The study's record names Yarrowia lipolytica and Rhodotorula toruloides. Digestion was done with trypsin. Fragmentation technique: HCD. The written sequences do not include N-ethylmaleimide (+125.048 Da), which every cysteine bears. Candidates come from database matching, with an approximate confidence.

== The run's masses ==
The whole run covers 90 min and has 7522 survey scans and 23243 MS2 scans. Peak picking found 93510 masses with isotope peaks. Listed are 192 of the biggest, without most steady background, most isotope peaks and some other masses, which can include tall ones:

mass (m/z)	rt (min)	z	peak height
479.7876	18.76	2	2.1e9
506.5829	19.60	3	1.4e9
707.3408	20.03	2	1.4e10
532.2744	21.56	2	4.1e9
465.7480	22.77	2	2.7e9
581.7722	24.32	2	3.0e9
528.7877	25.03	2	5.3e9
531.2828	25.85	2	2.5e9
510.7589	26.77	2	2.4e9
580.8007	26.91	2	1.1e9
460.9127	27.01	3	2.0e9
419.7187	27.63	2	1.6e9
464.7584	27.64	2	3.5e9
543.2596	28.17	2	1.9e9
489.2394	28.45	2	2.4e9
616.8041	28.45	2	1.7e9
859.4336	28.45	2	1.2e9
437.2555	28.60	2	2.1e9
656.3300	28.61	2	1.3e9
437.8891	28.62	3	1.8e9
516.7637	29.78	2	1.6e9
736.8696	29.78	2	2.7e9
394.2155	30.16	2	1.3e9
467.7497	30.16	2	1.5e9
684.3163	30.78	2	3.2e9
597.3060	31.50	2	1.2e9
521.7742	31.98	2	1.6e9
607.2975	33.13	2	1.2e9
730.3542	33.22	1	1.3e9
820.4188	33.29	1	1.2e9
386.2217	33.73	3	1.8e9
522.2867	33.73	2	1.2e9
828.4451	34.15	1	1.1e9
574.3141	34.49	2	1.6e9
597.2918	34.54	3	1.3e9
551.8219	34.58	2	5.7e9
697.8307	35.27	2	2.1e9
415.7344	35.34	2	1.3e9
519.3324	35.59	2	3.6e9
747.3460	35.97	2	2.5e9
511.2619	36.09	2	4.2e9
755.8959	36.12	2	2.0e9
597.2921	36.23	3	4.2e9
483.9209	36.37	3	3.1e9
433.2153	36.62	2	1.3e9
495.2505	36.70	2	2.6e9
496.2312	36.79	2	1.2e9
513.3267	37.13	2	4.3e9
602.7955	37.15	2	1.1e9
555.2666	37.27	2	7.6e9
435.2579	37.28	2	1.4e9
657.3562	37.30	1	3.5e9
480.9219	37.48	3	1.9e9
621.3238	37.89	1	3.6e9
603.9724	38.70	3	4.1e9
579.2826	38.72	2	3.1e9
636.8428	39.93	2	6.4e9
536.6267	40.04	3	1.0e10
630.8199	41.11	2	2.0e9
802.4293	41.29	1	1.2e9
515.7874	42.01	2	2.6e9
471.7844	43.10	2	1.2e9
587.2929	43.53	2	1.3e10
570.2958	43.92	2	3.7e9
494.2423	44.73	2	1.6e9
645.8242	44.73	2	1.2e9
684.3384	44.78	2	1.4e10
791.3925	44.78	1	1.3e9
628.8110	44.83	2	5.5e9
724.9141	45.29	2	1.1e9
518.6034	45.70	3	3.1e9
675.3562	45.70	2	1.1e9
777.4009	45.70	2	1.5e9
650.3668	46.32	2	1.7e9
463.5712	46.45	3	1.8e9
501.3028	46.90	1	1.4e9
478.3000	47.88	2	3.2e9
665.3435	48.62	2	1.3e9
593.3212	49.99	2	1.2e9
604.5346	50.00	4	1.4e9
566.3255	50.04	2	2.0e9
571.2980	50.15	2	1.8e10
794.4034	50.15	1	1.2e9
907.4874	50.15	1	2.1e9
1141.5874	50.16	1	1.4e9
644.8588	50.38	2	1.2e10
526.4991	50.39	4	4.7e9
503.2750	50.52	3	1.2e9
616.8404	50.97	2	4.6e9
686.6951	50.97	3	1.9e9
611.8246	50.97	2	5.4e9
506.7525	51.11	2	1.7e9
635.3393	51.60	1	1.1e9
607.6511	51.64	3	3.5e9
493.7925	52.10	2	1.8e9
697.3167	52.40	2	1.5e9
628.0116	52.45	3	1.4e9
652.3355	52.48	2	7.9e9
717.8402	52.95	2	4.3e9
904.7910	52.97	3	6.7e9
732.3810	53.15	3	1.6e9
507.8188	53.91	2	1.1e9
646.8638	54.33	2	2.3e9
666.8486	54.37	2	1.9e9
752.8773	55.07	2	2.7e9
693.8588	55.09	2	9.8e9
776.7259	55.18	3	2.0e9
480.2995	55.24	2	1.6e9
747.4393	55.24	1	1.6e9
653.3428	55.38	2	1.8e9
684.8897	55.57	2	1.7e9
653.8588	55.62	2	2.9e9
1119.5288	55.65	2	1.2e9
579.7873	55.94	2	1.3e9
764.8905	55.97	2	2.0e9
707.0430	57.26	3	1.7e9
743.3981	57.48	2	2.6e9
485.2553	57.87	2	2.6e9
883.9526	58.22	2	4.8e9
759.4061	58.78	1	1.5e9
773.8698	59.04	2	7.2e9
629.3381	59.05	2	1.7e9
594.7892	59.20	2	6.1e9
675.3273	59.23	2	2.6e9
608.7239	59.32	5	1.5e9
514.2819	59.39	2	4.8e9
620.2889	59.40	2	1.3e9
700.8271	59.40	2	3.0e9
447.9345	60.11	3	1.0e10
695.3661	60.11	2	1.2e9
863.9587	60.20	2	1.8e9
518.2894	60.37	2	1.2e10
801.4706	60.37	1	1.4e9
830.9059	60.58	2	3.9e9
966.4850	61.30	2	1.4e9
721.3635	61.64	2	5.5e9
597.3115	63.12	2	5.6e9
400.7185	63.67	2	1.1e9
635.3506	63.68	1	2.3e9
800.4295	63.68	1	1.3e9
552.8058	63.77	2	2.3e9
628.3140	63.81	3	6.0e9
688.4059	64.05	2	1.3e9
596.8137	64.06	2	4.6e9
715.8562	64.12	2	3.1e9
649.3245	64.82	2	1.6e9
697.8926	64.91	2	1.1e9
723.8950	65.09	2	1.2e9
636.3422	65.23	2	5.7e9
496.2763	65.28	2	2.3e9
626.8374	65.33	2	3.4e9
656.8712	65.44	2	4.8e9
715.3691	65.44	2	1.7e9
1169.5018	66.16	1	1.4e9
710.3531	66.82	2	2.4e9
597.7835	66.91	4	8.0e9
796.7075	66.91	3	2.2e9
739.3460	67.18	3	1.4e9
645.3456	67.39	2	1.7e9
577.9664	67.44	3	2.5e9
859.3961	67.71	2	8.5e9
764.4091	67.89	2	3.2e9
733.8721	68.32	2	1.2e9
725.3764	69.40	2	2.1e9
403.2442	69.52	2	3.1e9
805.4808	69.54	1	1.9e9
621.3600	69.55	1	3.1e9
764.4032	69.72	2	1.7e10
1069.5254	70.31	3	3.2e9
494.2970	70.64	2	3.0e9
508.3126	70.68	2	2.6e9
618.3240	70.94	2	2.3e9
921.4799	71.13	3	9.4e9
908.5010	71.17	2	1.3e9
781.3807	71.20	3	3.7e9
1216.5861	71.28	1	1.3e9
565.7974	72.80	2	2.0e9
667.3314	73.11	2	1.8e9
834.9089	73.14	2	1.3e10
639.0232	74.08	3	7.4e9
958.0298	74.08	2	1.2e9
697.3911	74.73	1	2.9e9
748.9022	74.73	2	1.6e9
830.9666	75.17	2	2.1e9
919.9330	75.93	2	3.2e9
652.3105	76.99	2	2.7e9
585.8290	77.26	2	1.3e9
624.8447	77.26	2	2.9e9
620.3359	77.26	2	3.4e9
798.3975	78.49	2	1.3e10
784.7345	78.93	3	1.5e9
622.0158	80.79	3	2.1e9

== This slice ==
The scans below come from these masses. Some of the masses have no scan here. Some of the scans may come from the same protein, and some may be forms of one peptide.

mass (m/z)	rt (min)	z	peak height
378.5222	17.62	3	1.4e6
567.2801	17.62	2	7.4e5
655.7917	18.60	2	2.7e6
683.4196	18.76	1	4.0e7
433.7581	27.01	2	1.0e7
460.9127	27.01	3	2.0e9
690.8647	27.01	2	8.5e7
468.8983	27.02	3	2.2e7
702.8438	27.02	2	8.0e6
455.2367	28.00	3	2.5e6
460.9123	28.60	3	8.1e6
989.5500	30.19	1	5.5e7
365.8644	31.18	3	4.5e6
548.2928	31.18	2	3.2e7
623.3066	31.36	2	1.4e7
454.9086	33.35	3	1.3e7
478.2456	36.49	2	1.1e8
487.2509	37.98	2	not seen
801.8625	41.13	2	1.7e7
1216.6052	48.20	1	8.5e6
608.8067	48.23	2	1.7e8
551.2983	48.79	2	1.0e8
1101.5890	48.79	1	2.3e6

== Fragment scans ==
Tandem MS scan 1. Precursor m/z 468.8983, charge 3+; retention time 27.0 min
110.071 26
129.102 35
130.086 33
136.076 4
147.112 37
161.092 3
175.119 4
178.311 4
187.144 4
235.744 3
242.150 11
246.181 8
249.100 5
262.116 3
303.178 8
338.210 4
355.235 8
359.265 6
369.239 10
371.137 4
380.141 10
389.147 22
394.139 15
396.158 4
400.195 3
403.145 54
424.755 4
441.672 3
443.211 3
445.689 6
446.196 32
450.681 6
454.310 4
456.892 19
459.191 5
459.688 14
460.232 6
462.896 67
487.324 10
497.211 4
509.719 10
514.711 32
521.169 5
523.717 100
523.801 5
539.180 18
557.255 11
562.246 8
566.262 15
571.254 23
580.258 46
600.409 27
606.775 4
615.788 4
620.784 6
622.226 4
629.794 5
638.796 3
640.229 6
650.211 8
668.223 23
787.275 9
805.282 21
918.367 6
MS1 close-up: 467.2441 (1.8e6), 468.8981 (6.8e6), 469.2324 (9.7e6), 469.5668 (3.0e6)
Peak identities:
147.112 y1 +K
246.181 y2 +V
359.265 y3 +L
487.324 y4 +Q
600.409 y5 +I
369.239 y6++ +H
400.195 b3 +ERN
539.180 b4 +D(+23.96)
668.223 b5 +E
805.282 b6 +H
403.145 b6++
918.367 b7 +I
459.688 b7++
523.717 b8++ +Q
580.258 b9++ +L
629.794 b10++ +V
129.102 y1-H2O
130.086 y1-NH3
424.755 y7-H2O++
521.169 b4-H2O
650.211 b5-H2O
787.275 b6-H2O
394.139 b6-H2O++
450.681 b7-H2O++
514.711 b8-H2O++
571.254 b9-H2O++
620.784 b10-H2O++
640.229 a5
462.896 parent-H2O+++
242.150 IQ internal
355.235 IQL internal
110.071 immonium H
Top candidate: ERNDEHIQLVK with an aluminium ion in place of three protons (+23.958 Da) (unlocalised)
Match probability: 0.90
Source protein: BY PROTMAP: gi|342321713|gb|EGU13645.1| Salivary gland secretion 1 [Rhodotorula glutinis ATCC 204091] (FGENESH: predicted gene_3.543, A0A0K3CGB1)

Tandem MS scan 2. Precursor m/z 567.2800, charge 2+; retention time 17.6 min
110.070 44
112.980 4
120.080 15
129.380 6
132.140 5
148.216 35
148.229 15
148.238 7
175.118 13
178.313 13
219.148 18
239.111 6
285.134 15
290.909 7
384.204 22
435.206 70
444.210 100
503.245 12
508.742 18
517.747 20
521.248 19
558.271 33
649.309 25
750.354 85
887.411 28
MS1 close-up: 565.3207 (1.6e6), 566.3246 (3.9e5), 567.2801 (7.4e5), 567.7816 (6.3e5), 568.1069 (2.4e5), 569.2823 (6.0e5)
Peak identities:
175.118 y1 +R
521.248 y4 +SQM
649.309 y5 +Q
750.354 y6 +T
887.411 y7 +H
444.210 y7++
517.747 y8++ +F
384.204 b3 +VFH
503.245 y4-H2O
435.206 y7-H2O++
508.742 y8-H2O++
219.148 a2
558.271 parent-H2O++
239.111 HT internal
285.134 FH internal
110.070 immonium H
120.080 immonium F
Top candidate: VFHTQSQMR
Match probability: 0.95
Source protein: Mitochondrial distribution and morphology protein 34 (MDM34, A0A511KJR1)

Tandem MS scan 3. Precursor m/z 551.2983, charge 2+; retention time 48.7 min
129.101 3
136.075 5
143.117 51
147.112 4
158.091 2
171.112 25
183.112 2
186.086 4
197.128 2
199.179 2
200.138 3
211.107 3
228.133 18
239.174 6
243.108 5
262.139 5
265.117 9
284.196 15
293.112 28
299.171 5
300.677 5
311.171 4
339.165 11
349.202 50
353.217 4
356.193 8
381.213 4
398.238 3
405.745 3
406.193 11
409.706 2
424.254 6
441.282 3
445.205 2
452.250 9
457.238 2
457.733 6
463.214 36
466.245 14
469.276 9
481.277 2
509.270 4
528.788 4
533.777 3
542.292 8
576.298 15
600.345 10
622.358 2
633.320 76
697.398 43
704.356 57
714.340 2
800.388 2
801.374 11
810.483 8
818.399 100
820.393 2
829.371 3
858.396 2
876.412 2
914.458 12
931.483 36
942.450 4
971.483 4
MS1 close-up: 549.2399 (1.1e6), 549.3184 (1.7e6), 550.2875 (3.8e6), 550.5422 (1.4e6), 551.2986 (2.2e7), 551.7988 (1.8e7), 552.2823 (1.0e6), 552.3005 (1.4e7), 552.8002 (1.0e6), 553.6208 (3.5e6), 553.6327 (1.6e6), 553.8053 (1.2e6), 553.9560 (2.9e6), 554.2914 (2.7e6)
Peak identities:
147.112 y1 +K
262.139 y2 +D
406.193 y4 +GS
463.214 y5 +G
576.298 y6 +L
633.320 y7 +G
704.356 y8 +A
818.399 y9 +N
409.706 y9++
931.483 y10 +L
466.245 y10++
171.112 b2 +GL
284.196 b3 +L
398.238 b4 +N
469.276 b5 +A
129.101 y1-H2O
445.205 y5-H2O
800.388 y9-H2O
801.374 y9-NH3
914.458 y10-NH3
457.238 y10-H2O++
457.733 y10-NH3++
381.213 b4-NH3
452.250 b5-NH3
509.270 b6-NH3
622.358 b7-NH3
143.117 a2
441.282 a5
542.292 parent-H2O++
158.091 NA-CO internal
186.086 NA internal
200.138 LN-CO internal
228.133 LN internal
243.108 NAG internal
299.171 LNA internal
356.193 LNAG internal
Top candidate: GLLNAGLGGSDK
Match probability: 0.99
Source protein: Uncharacterized protein (AAT19DRAFT_14731, A0A2T0A8N6)

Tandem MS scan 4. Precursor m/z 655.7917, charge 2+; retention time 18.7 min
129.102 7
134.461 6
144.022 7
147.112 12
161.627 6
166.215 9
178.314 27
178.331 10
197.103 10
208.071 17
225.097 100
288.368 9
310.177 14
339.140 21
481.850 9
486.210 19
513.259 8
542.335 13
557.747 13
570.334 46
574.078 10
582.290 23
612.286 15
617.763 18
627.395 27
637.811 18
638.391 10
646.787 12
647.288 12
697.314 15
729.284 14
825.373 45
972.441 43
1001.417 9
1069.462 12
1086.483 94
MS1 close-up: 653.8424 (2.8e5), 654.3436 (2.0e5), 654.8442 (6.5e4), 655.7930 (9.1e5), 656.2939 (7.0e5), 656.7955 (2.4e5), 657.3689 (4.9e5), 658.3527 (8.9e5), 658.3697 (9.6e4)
Peak identities:
147.112 y1 +K
310.177 y2 +Y
582.290 y5 +GSQ
697.314 y6 +D
825.373 y8 +GA
972.441 y9 +F
1086.483 y10 +N
612.286 y11++ +H
225.097 b2 +SH
339.140 b3 +N
486.210 b4 +F
729.284 b7 +GAD
1001.417 b10 +GSQ
129.102 y1-H2O
1069.462 y10-NH3
197.103 a2
646.787 parent-H2O++
647.288 parent-NH3++
Top candidate: SHNFGADGSQYK
Match probability: 0.99
Source protein: BY PROTMAP: gi|342321713|gb|EGU13645.1| Salivary gland secretion 1 [Rhodotorula glutinis ATCC 204091] (FGENESH: predicted gene_3.543, A0A0K3CGB1)

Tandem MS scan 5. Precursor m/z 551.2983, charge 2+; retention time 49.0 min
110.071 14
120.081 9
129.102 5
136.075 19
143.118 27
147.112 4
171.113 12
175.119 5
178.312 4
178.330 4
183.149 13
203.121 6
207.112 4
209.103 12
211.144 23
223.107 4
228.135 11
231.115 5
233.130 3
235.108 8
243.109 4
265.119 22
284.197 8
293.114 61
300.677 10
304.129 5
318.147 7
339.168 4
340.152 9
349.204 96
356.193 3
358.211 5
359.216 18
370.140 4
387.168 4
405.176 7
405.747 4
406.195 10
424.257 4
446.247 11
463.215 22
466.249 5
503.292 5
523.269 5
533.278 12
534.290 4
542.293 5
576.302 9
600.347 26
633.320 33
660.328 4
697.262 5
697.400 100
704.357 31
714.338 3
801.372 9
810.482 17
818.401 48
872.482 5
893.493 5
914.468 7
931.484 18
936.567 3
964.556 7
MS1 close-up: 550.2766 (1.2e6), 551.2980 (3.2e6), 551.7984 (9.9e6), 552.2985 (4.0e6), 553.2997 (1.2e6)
The same precursor as scan 3 and at about the same time. Recurring here: scan 3's y4, y5, y6, y7, y8, y9, y10 and y10++.
Peak identities:
147.112 y1 +K
406.195 y4 +GSD
463.215 y5 +G
576.302 y6 +L
633.320 y7 +G
704.357 y8 +A
818.401 y9 +N
931.484 y10 +L
466.249 y10++
171.113 b2 +GL
284.197 b3 +L
129.102 y1-H2O
801.372 y9-NH3
143.118 a2
542.293 parent-H2O++
228.135 GLG internal
243.109 NAG internal
356.193 LNAG internal
Top candidate: GLLNAGLGGSDK
Match probability: 0.99
Source protein: Uncharacterized protein (AAT19DRAFT_14731, A0A2T0A8N6)

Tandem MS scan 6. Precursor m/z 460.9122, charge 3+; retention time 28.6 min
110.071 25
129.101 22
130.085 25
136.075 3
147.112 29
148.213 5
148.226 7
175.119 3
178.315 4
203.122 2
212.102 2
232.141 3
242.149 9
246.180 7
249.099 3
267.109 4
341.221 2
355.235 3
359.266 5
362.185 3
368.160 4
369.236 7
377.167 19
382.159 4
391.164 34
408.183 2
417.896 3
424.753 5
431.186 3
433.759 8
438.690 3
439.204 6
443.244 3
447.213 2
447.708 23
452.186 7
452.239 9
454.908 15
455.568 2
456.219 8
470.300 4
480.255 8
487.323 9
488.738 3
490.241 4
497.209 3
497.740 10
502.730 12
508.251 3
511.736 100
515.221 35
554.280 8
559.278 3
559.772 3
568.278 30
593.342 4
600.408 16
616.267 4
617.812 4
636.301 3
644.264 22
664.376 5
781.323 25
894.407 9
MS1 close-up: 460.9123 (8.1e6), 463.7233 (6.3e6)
Against scan 1, the neutral mass is about 23.96 Da lighter. Recurring here: scan 1's y1, y2, y3, y4, y5 and y6++. Shifted by that mass, divided by the ion's charge: scan 1's b4 to 515.221, b5 to 644.264, b6 to 781.323, b6++ to 391.164, b7 to 894.407.
Peak identities:
147.112 y1 +K
246.180 y2 +V
359.266 y3 +L
487.323 y4 +Q
600.408 y5 +I
369.236 y6++ +H
433.759 y7++ +E
417.896 y10+++ +RND
515.221 b4
644.264 b5 +E
781.323 b6 +H
391.164 b6++
894.407 b7 +I
447.708 b7++
511.736 b8++ +Q
568.278 b9++ +L
617.812 b10++ +V
129.101 y1-H2O
130.085 y1-NH3
470.300 y4-NH3
424.753 y7-H2O++
497.209 b4-H2O
382.159 b6-H2O++
502.730 b8-H2O++
559.278 b9-H2O++
616.267 a5
454.908 parent-H2O+++
242.149 IQ internal
249.099 EH-H2O internal
267.109 EH internal
341.221 QLV internal
355.235 IQL internal
508.251 EHIQ internal
110.071 immonium H
Top candidate: ERNDEHIQLVK
Match probability: 0.99
Source protein: BY PROTMAP: gi|342321713|gb|EGU13645.1| Salivary gland secretion 1 [Rhodotorula glutinis ATCC 204091] (FGENESH: predicted gene_3.543, A0A0K3CGB1)

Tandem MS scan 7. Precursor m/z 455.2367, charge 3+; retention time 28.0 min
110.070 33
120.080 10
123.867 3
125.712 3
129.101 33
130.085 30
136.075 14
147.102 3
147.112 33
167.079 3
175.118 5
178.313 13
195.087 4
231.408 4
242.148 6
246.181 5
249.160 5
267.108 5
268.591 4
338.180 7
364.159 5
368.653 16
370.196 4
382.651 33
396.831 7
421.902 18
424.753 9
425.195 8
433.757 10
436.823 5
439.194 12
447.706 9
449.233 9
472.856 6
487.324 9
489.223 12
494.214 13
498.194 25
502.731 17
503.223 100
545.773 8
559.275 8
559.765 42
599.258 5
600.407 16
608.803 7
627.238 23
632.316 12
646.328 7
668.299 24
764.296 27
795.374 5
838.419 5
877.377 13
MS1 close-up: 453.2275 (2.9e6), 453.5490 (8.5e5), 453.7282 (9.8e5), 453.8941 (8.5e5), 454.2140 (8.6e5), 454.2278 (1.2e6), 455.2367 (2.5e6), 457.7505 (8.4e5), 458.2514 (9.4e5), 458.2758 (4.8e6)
Compared with scan 6, this peptide measures about 17.03 Da lighter. Recurring here: scan 6's y1, y2, y4, y5 and y7++. Shifted by that mass, divided by the ion's charge: scan 6's b4 to 498.194, b5 to 627.238, b6 to 764.296, b6++ to 382.651, b7 to 877.377.
Peak identities:
147.112 y1 +K
246.181 y2 +V
487.324 y4 +QL
600.407 y5 +I
433.757 y7++ +EH
498.194 b4
627.238 b5 +E
764.296 b6 +H
382.651 b6++
877.377 b7 +I
439.194 b7++
503.223 b8++ +Q
559.765 b9++ +L
129.101 y1-H2O
130.085 y1-NH3
424.753 y7-H2O++
494.214 b8-H2O++
449.233 parent-H2O+++
242.148 IQ internal
267.108 EH internal
110.070 immonium H
Top candidate: ERN(-17.03)DEHIQLVK
Match probability: 0.70
Source protein: BY PROTMAP: gi|342321713|gb|EGU13645.1| Salivary gland secretion 1 [Rhodotorula glutinis ATCC 204091] (FGENESH: predicted gene_3.543, A0A0K3CGB1), if the peptide is right

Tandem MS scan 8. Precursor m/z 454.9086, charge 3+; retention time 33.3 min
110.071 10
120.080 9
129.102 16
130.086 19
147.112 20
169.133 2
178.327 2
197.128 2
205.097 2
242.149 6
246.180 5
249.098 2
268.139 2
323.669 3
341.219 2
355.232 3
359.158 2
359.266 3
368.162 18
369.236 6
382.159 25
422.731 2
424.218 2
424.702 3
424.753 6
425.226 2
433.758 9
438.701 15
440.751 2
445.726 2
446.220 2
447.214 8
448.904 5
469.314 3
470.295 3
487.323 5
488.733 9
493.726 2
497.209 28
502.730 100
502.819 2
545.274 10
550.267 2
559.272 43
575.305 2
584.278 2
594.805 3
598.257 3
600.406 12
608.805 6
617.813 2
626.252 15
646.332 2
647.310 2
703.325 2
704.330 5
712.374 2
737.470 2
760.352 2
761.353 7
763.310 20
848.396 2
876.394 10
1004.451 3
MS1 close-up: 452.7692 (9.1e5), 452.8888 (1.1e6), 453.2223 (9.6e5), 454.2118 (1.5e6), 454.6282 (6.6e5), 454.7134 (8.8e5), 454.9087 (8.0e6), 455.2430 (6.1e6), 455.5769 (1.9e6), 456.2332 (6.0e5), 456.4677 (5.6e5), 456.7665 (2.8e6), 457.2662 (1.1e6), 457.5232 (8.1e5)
Relative to scan 6, this peptide measures about 18.01 Da lighter. Recurring here: scan 6's y1, y2, y3, y4, y5, y6++ and y7++. Shifted by that mass, divided by the ion's charge: scan 6's b4 to 497.209, b5 to 626.252, b6 to 763.310, b6++ to 382.159, b7 to 876.394.
Peak identities:
147.112 y1 +K
246.180 y2 +V
359.266 y3 +L
487.323 y4 +Q
600.406 y5 +I
737.470 y6 +H
369.236 y6++
433.758 y7++ +E
268.139 b2 +(-18.01)-ER
497.209 b4 +ND
626.252 b5 +E
763.310 b6 +H
382.159 b6++
876.394 b7 +I
438.701 b7++
1004.451 b8 +Q
502.730 b8++
559.272 b9++ +L
608.805 b10++ +V
129.102 y1-H2O
130.086 y1-NH3
469.314 y4-H2O
470.295 y4-NH3
424.753 y7-H2O++
493.726 b8-H2O++
550.267 b9-H2O++
598.257 a5
848.396 a7
448.904 parent-H2O+++
242.149 IQ internal
341.219 QLV internal
355.232 IQL internal
110.071 immonium H
Top candidate: (-18.01)-ERNDEHIQLVK
Match probability: 0.70
Source protein: BY PROTMAP: gi|342321713|gb|EGU13645.1| Salivary gland secretion 1 [Rhodotorula glutinis ATCC 204091] (FGENESH: predicted gene_3.543, A0A0K3CGB1), if the peptide is right

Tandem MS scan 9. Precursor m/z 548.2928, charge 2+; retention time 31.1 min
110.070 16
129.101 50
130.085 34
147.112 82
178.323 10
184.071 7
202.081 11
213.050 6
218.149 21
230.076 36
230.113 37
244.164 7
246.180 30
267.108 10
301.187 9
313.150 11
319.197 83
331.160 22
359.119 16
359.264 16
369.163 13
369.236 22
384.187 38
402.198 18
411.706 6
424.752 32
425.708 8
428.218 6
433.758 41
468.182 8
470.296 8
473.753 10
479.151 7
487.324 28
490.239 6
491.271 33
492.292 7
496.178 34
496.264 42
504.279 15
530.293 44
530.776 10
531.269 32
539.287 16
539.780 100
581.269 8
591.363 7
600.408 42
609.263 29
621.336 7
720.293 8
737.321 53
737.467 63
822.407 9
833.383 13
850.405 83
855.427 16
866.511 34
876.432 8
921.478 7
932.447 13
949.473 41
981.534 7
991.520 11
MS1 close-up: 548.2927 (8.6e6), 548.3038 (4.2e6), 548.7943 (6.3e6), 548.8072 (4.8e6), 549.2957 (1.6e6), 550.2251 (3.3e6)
Compared with scan 6, the neutral mass is about 285.14 Da lighter. The peaks in common include scan 6's y1, y2, y3, y4, y5, y6++ and y7++. Moved by the same mass, divided by the ion's charge: that scan's b4 to 230.076 (b2 here), b5 to 359.119 (b3 here), b6 to 496.178 (b4 here), b7 to 609.263 (b5 here), b8++ to 369.163 (b6++ here).
Peak identities:
147.112 y1 +K
246.180 y2 +V
359.264 y3 +L
487.324 y4 +Q
244.164 y4++
600.408 y5 +I
737.467 y6 +H
369.236 y6++
866.511 y7 +E
433.758 y7++
981.534 y8 +D
491.271 y8++
230.076 b2 +ND
359.119 b3 +E
496.178 b4 +H
609.263 b5 +I
737.321 b6 +Q
369.163 b6++
850.405 b7 +L
425.708 b7++
949.473 b8 +V
129.101 y1-H2O
130.085 y1-NH3
470.296 y4-NH3
424.752 y7-H2O++
213.050 b2-NH3
479.151 b4-NH3
720.293 b6-NH3
833.383 b7-NH3
932.447 b8-NH3
202.081 a2
468.182 a4
581.269 a5
822.407 a7
921.478 a8
539.287 parent-H2O++
539.780 parent-NH3++
267.108 EH internal
492.292 HIQL internal
110.070 immonium H
Top candidate: NDEHIQLVK
Match probability: 0.99
Source protein: BY PROTMAP: gi|342321713|gb|EGU13645.1| Salivary gland secretion 1 [Rhodotorula glutinis ATCC 204091] (FGENESH: predicted gene_3.543, A0A0K3CGB1)

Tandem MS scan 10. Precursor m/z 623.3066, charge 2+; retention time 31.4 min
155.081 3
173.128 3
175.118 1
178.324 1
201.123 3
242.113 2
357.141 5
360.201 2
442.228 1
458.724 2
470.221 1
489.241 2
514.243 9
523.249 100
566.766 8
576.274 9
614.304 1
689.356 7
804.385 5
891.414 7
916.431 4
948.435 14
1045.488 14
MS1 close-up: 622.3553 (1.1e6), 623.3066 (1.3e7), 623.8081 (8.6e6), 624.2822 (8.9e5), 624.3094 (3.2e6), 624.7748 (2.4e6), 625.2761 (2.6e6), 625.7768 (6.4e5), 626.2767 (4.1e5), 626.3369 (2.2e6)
Peak identities:
175.118 y1 +R
360.201 y3 +AN
489.241 y4 +E
576.274 y5 +S
689.356 y6 +L
804.385 y7 +D
891.414 y8 +S
948.435 y9 +G
1045.488 y10 +P
523.249 y10++
566.766 y11++ +S
201.123 b2 +LS
442.228 b5 +PGS
514.243 y10-H2O++
173.128 a2
614.304 parent-H2O++
155.081 PG internal
242.113 SPG internal
357.141 PGSD internal
470.221 PGSDL internal
Top candidate: LSPGSDLSEANR
Match probability: 0.99
Source protein: BY PROTMAP: gi|472582500|gb|EMS20186.1| BAR adaptor protein [Rhodosporidium toruloides NP11] gi|647402372|emb|CDR48626.1| RHTO0S19e01024g1_1 [Rhodosporidium toruloides] (FGENESH: predicted gene_13.184, A0A0K3CND9)

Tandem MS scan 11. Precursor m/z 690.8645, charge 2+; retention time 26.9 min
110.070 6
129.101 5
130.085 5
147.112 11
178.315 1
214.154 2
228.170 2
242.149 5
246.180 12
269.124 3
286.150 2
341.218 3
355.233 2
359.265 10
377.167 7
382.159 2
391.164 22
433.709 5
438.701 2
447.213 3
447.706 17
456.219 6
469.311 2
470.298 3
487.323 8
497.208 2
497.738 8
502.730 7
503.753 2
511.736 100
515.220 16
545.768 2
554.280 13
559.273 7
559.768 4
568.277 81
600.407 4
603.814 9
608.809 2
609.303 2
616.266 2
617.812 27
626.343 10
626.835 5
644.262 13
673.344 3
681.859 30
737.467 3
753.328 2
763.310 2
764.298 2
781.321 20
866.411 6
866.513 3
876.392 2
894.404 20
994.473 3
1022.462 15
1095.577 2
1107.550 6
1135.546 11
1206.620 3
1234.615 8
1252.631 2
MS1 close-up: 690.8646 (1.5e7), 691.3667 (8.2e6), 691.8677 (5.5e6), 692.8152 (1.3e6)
Same neutral mass as scan 6, at another charge, but 2 min earlier. The peaks in common include scan 6's b8++, b9++, b10++, y1, y2, y3, y4 and y5.
Peak identities:
147.112 y1 +K
246.180 y2 +V
359.265 y3 +L
487.323 y4 +Q
600.407 y5 +I
737.467 y6 +H
866.513 y7 +E
1095.577 y9 +ND
626.343 y10++ +R
286.150 b2 +ER
515.220 b4 +ND
644.262 b5 +E
781.321 b6 +H
391.164 b6++
894.404 b7 +I
447.706 b7++
1022.462 b8 +Q
511.736 b8++
1135.546 b9 +L
568.277 b9++
1234.615 b10 +V
617.812 b10++
129.101 y1-H2O
130.085 y1-NH3
228.170 y2-H2O
469.311 y4-H2O
470.298 y4-NH3
269.124 b2-NH3
497.208 b4-H2O
763.310 b6-H2O
764.298 b6-NH3
382.159 b6-H2O++
876.392 b7-H2O
438.701 b7-H2O++
502.730 b8-H2O++
559.273 b9-H2O++
559.768 b9-NH3++
608.809 b10-H2O++
609.303 b10-NH3++
616.266 a5
753.328 a6
866.411 a7
994.473 a8
1107.550 a9
1206.620 a10
681.859 parent-H2O++
214.154 IQ-CO internal
242.149 IQ internal
341.218 QLV internal
355.233 IQL internal
110.070 immonium H
Top candidate: ERNDEHIQLVK
Match probability: 0.99
Source protein: BY PROTMAP: gi|342321713|gb|EGU13645.1| Salivary gland secretion 1 [Rhodotorula glutinis ATCC 204091] (FGENESH: predicted gene_3.543, A0A0K3CGB1)

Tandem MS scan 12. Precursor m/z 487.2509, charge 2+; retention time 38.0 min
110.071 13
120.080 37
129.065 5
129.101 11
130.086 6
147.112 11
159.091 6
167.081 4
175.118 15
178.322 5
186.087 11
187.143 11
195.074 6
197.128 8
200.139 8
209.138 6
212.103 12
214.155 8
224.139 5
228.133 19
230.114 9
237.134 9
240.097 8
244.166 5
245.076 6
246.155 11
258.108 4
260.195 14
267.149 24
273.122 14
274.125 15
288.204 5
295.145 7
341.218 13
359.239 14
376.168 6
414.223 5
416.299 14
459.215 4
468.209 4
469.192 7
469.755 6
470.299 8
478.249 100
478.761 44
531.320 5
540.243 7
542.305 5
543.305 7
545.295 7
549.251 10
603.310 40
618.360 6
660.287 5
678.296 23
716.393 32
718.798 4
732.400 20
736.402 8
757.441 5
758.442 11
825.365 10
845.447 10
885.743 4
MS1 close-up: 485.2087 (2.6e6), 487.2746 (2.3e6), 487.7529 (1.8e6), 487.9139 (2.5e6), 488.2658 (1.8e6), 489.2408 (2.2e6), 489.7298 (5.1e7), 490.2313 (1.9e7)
Peak identities:
175.118 y1 +R
246.155 y2 +A
359.239 y3 +L
603.310 y5 +DE
716.393 y6 +L
258.108 b2 +QE
240.097 b2-H2O
468.209 b4-H2O
469.192 b4-NH3
230.114 a2
478.249 parent-H2O++
Top candidate: QELDELAR
Match probability: 0.98
Source protein: Tropomyosin (AAT19DRAFT_8733, A0A2T0AI24)

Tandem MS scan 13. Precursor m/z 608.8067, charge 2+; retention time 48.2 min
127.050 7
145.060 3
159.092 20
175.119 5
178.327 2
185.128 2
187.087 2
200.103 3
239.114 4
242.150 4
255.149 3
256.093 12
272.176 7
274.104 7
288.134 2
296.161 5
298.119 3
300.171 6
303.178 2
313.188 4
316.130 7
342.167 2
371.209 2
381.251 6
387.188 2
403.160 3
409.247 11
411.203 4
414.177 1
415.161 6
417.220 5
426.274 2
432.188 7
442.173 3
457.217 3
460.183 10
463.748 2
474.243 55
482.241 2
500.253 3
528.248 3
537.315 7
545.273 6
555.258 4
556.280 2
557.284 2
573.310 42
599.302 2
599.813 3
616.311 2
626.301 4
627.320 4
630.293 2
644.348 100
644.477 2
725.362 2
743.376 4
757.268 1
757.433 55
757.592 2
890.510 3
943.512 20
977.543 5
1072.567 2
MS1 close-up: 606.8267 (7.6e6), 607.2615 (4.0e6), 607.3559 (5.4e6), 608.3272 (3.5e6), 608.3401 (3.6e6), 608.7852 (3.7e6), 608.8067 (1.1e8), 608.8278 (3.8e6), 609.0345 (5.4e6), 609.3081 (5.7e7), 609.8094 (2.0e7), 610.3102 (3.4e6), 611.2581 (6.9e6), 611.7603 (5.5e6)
Peak identities:
175.119 y1 +R
303.178 y2 +Q
417.220 y3 +N
474.243 y4 +G
573.310 y5 +V
644.348 y6 +A
757.433 y7 +L
943.512 y8 +W
145.060 b2 +GS
274.104 b3 +E
460.183 b4 +W
743.376 b7 +LAV
457.217 y4-NH3
556.280 y5-NH3
627.320 y6-NH3
463.748 y8-NH3++
127.050 b2-H2O
256.093 b3-H2O
442.173 b4-H2O
555.258 b5-H2O
725.362 b7-H2O
432.188 a4
185.128 LA internal
272.176 WL-CO internal
288.134 EW-CO internal
298.119 EW-H2O internal
300.171 WL internal
316.130 EW internal
371.209 WLA internal
403.160 SEW internal
500.253 EWLA internal
159.092 immonium W
Top candidate: GSEWLAVGNQR
Match probability: 0.99
Source protein: Uncharacterized protein (AAT19DRAFT_14731, A0A2T0A8N6)

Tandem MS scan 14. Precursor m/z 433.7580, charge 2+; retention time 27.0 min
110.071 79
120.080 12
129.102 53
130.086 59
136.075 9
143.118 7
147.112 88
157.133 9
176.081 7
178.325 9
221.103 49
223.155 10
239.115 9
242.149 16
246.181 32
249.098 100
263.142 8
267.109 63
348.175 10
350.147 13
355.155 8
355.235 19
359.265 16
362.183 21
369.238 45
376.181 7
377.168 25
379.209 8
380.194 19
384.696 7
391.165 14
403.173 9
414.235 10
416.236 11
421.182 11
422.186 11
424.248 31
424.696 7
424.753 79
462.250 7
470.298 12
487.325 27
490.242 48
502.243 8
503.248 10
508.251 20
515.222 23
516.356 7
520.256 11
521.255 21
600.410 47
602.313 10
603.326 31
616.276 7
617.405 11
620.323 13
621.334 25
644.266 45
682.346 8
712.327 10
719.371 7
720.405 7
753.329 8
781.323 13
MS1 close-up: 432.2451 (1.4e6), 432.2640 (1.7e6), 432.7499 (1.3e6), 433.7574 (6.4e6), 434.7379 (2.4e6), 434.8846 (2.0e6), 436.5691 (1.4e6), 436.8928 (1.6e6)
Compared with scan 9, the neutral mass is about 229.07 Da lighter. Shared peaks include scan 9's y1, y2, y3, y4, y5 and y6++. Shifted by that mass: scan 9's b4 to 267.109 (b2 here), b5 to 380.194 (b3 here), b6 to 508.251 (b4 here), b7 to 621.334 (b5 here), b8 to 720.405 (b6 here).
Peak identities:
147.112 y1 +K
246.181 y2 +V
359.265 y3 +L
487.325 y4 +Q
600.410 y5 +I
369.238 y6++ +H
267.109 b2 +EH
380.194 b3 +I
508.251 b4 +Q
621.334 b5 +L
720.405 b6 +V
129.102 y1-H2O
130.086 y1-NH3
470.298 y4-NH3
249.098 b2-H2O
362.183 b3-H2O
490.242 b4-H2O
603.326 b5-H2O
239.115 a2
424.753 parent-H2O++
242.149 IQ internal
355.235 IQL internal
379.209 HIQ internal
110.071 immonium H
Top candidate: EHIQLVK
Match probability: 0.99
Source protein: BY PROTMAP: gi|342321713|gb|EGU13645.1| Salivary gland secretion 1 [Rhodotorula glutinis ATCC 204091] (FGENESH: predicted gene_3.543, A0A0K3CGB1)

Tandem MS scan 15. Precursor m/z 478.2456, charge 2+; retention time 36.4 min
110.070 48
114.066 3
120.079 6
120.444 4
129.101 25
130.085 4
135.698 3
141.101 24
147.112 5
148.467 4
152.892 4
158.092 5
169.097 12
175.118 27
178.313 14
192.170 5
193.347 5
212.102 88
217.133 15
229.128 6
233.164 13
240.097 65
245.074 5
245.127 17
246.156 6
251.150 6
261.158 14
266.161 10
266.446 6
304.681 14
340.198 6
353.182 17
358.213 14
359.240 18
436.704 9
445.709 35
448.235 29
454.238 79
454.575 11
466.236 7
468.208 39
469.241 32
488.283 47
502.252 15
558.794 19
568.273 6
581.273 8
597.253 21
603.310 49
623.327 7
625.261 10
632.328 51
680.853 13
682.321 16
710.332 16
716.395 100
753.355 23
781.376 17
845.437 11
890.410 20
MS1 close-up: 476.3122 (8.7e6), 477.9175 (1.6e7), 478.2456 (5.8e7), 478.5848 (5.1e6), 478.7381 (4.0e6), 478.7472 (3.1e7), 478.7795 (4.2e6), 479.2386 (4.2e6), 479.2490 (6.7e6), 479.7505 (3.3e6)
Against scan 12, this peptide measures about 18.01 Da lighter. The peaks in common include scan 12's y1, y2, y3, y5 and y6. Shifted by that mass: that scan's b2 to 240.097.
Peak identities:
175.118 y1 +R
246.156 y2 +A
359.240 y3 +L
488.283 y4 +E
603.310 y5 +D
716.395 y6 +L
240.097 b2 +QE(-18.01)
353.182 b3 +L
468.208 b4 +D
597.253 b5 +E
710.332 b6 +L
781.376 b7 +A
158.092 y1-NH3
229.128 y2-NH3
212.102 a2
469.241 parent-H2O++
Top candidate: QE(-18.01)LDELAR
Match probability: 0.75
Source protein: Tropomyosin (AAT19DRAFT_8733, A0A2T0AI24), if the peptide is right

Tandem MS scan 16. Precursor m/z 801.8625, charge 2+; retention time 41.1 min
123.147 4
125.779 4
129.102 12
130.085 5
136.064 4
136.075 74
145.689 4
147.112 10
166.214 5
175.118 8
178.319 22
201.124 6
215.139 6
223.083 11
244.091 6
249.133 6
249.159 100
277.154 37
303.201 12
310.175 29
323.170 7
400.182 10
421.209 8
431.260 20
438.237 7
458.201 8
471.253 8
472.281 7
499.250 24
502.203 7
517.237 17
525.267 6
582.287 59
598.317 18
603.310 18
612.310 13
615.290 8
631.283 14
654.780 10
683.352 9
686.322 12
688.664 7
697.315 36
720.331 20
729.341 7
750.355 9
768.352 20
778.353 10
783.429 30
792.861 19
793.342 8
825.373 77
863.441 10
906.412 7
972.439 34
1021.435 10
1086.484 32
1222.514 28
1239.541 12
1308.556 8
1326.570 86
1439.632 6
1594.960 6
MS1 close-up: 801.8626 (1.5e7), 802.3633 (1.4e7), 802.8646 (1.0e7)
Relative to scan 4, the neutral mass is about 292.14 Da heavier. Recurring here: that scan's y1, y2, y5, y6, y8, y9 and y10. Moved by the same mass: scan 4's b2 to 517.237 (b4 here), b3 to 631.283 (b5 here), b4 to 778.353 (b6 here), b7 to 1021.435 (b9 here).
Peak identities:
147.112 y1 +K
310.175 y2 +Y
438.237 y3 +Q
525.267 y4 +S
582.287 y5 +G
697.315 y6 +D
768.352 y7 +A
825.373 y8 +G
972.439 y9 +F
1086.484 y10 +N
1239.541 y11 +H(+15.99)
1326.570 y12 +S
720.331 y13++ +L
277.154 b2 +YL
517.237 b4 +SH(+15.99)
631.283 b5 +N
778.353 b6 +F
906.412 b8 +GA
1021.435 b9 +D
129.102 y1-H2O
130.085 y1-NH3
421.209 y3-NH3
1222.514 y11-NH3
1308.556 y12-H2O
654.780 y12-H2O++
249.159 a2
750.355 a6
792.861 parent-H2O++
793.342 parent-NH3++
201.124 LS internal
244.091 GAD internal
502.203 SH(+15.99)NF internal
136.075 immonium Y
Top candidate: YLSH(+15.99)NFGADGSQYK
Match probability: 0.90
Source protein: BY PROTMAP: gi|342321713|gb|EGU13645.1| Salivary gland secretion 1 [Rhodotorula glutinis ATCC 204091] (FGENESH: predicted gene_3.543, A0A0K3CGB1)

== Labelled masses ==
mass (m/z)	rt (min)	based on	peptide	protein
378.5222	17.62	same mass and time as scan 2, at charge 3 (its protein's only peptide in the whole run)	VFHTQSQMR	MDM34 (rests on one peptide)
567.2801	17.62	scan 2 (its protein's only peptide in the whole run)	VFHTQSQMR	MDM34 (rests on one peptide)
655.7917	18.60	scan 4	SHNFGADGSQYK	BY PROTMAP: gi|342321713|gb|EGU13645.1| Salivary gland secretion 1 [Rhodotorula glutinis ATCC 204091] (A0A0K3CGB1)
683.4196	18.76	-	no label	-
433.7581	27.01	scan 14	EHIQLVK	BY PROTMAP: gi|342321713|gb|EGU13645.1| Salivary gland secretion 1 [Rhodotorula glutinis ATCC 204091] (A0A0K3CGB1)
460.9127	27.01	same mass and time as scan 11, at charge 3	ERNDEHIQLVK	BY PROTMAP: gi|342321713|gb|EGU13645.1| Salivary gland secretion 1 [Rhodotorula glutinis ATCC 204091] (A0A0K3CGB1)
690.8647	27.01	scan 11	ERNDEHIQLVK	BY PROTMAP: gi|342321713|gb|EGU13645.1| Salivary gland secretion 1 [Rhodotorula glutinis ATCC 204091] (A0A0K3CGB1)
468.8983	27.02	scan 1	ERNDEHIQLVK and an aluminium ion in place of three protons (+23.958 Da), position not fixed by the fragments	BY PROTMAP: gi|342321713|gb|EGU13645.1| Salivary gland secretion 1 [Rhodotorula glutinis ATCC 204091] (A0A0K3CGB1)
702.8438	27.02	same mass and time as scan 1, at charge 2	ERNDEHIQLVK plus an aluminium ion in place of three protons (+23.958 Da), site not determined	BY PROTMAP: gi|342321713|gb|EGU13645.1| Salivary gland secretion 1 [Rhodotorula glutinis ATCC 204091] (A0A0K3CGB1)
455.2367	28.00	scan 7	ERN(-17.03)DEHIQLVK (uncertain)	BY PROTMAP: gi|342321713|gb|EGU13645.1| Salivary gland secretion 1 [Rhodotorula glutinis ATCC 204091] (A0A0K3CGB1), if the peptide is right
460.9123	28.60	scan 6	ERNDEHIQLVK	BY PROTMAP: gi|342321713|gb|EGU13645.1| Salivary gland secretion 1 [Rhodotorula glutinis ATCC 204091] (A0A0K3CGB1)
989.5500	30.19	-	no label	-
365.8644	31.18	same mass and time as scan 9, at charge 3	NDEHIQLVK	BY PROTMAP: gi|342321713|gb|EGU13645.1| Salivary gland secretion 1 [Rhodotorula glutinis ATCC 204091] (A0A0K3CGB1)
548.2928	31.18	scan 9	NDEHIQLVK	BY PROTMAP: gi|342321713|gb|EGU13645.1| Salivary gland secretion 1 [Rhodotorula glutinis ATCC 204091] (A0A0K3CGB1)
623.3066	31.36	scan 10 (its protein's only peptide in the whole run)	LSPGSDLSEANR	BY PROTMAP: gi|472582500|gb|EMS20186.1| BAR adaptor protein [Rhodosporidium toruloides NP11] gi|647402372|emb|CDR48626.1| RHTO0S19e01024g1_1 [Rhodosporidium toruloides] (A0A0K3CND9) (rests on one peptide)
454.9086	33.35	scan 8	(-18.01)-ERNDEHIQLVK (uncertain)	BY PROTMAP: gi|342321713|gb|EGU13645.1| Salivary gland secretion 1 [Rhodotorula glutinis ATCC 204091] (A0A0K3CGB1), if the peptide is right
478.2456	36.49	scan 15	QE(-18.01)LDELAR (uncertain)	Tropomyosin (A0A2T0AI24), if the peptide is right
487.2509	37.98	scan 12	QELDELAR	Tropomyosin (A0A2T0AI24)
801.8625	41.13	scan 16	YLSH(+15.99)NFGADGSQYK	BY PROTMAP: gi|342321713|gb|EGU13645.1| Salivary gland secretion 1 [Rhodotorula glutinis ATCC 204091] (A0A0K3CGB1)
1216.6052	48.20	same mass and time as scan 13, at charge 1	GSEWLAVGNQR	Uncharacterized protein (A0A2T0A8N6)
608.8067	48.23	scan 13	GSEWLAVGNQR	Uncharacterized protein (A0A2T0A8N6)
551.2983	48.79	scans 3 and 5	GLLNAGLGGSDK	Uncharacterized protein (A0A2T0A8N6)
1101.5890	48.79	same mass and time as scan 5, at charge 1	GLLNAGLGGSDK	Uncharacterized protein (A0A2T0A8N6)

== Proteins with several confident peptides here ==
- Scans 1, 4, 6, 9, 11, 14 and 16: 5 peptides of BY PROTMAP: gi|342321713|gb|EGU13645.1| Salivary gland secretion 1 [Rhodotorula glutinis ATCC 204091] (FGENESH: predicted gene_3.543, A0A0K3CGB1). These scans cover residues 758-782 of its 840 residues. Scans 7 and 8 may belong here too.
- Scans 3, 5 and 13: 2 peptides of Uncharacterized protein (AAT19DRAFT_14731, A0A2T0A8N6). These scans cover residues 533-544 and 750-760 of its 781 residues.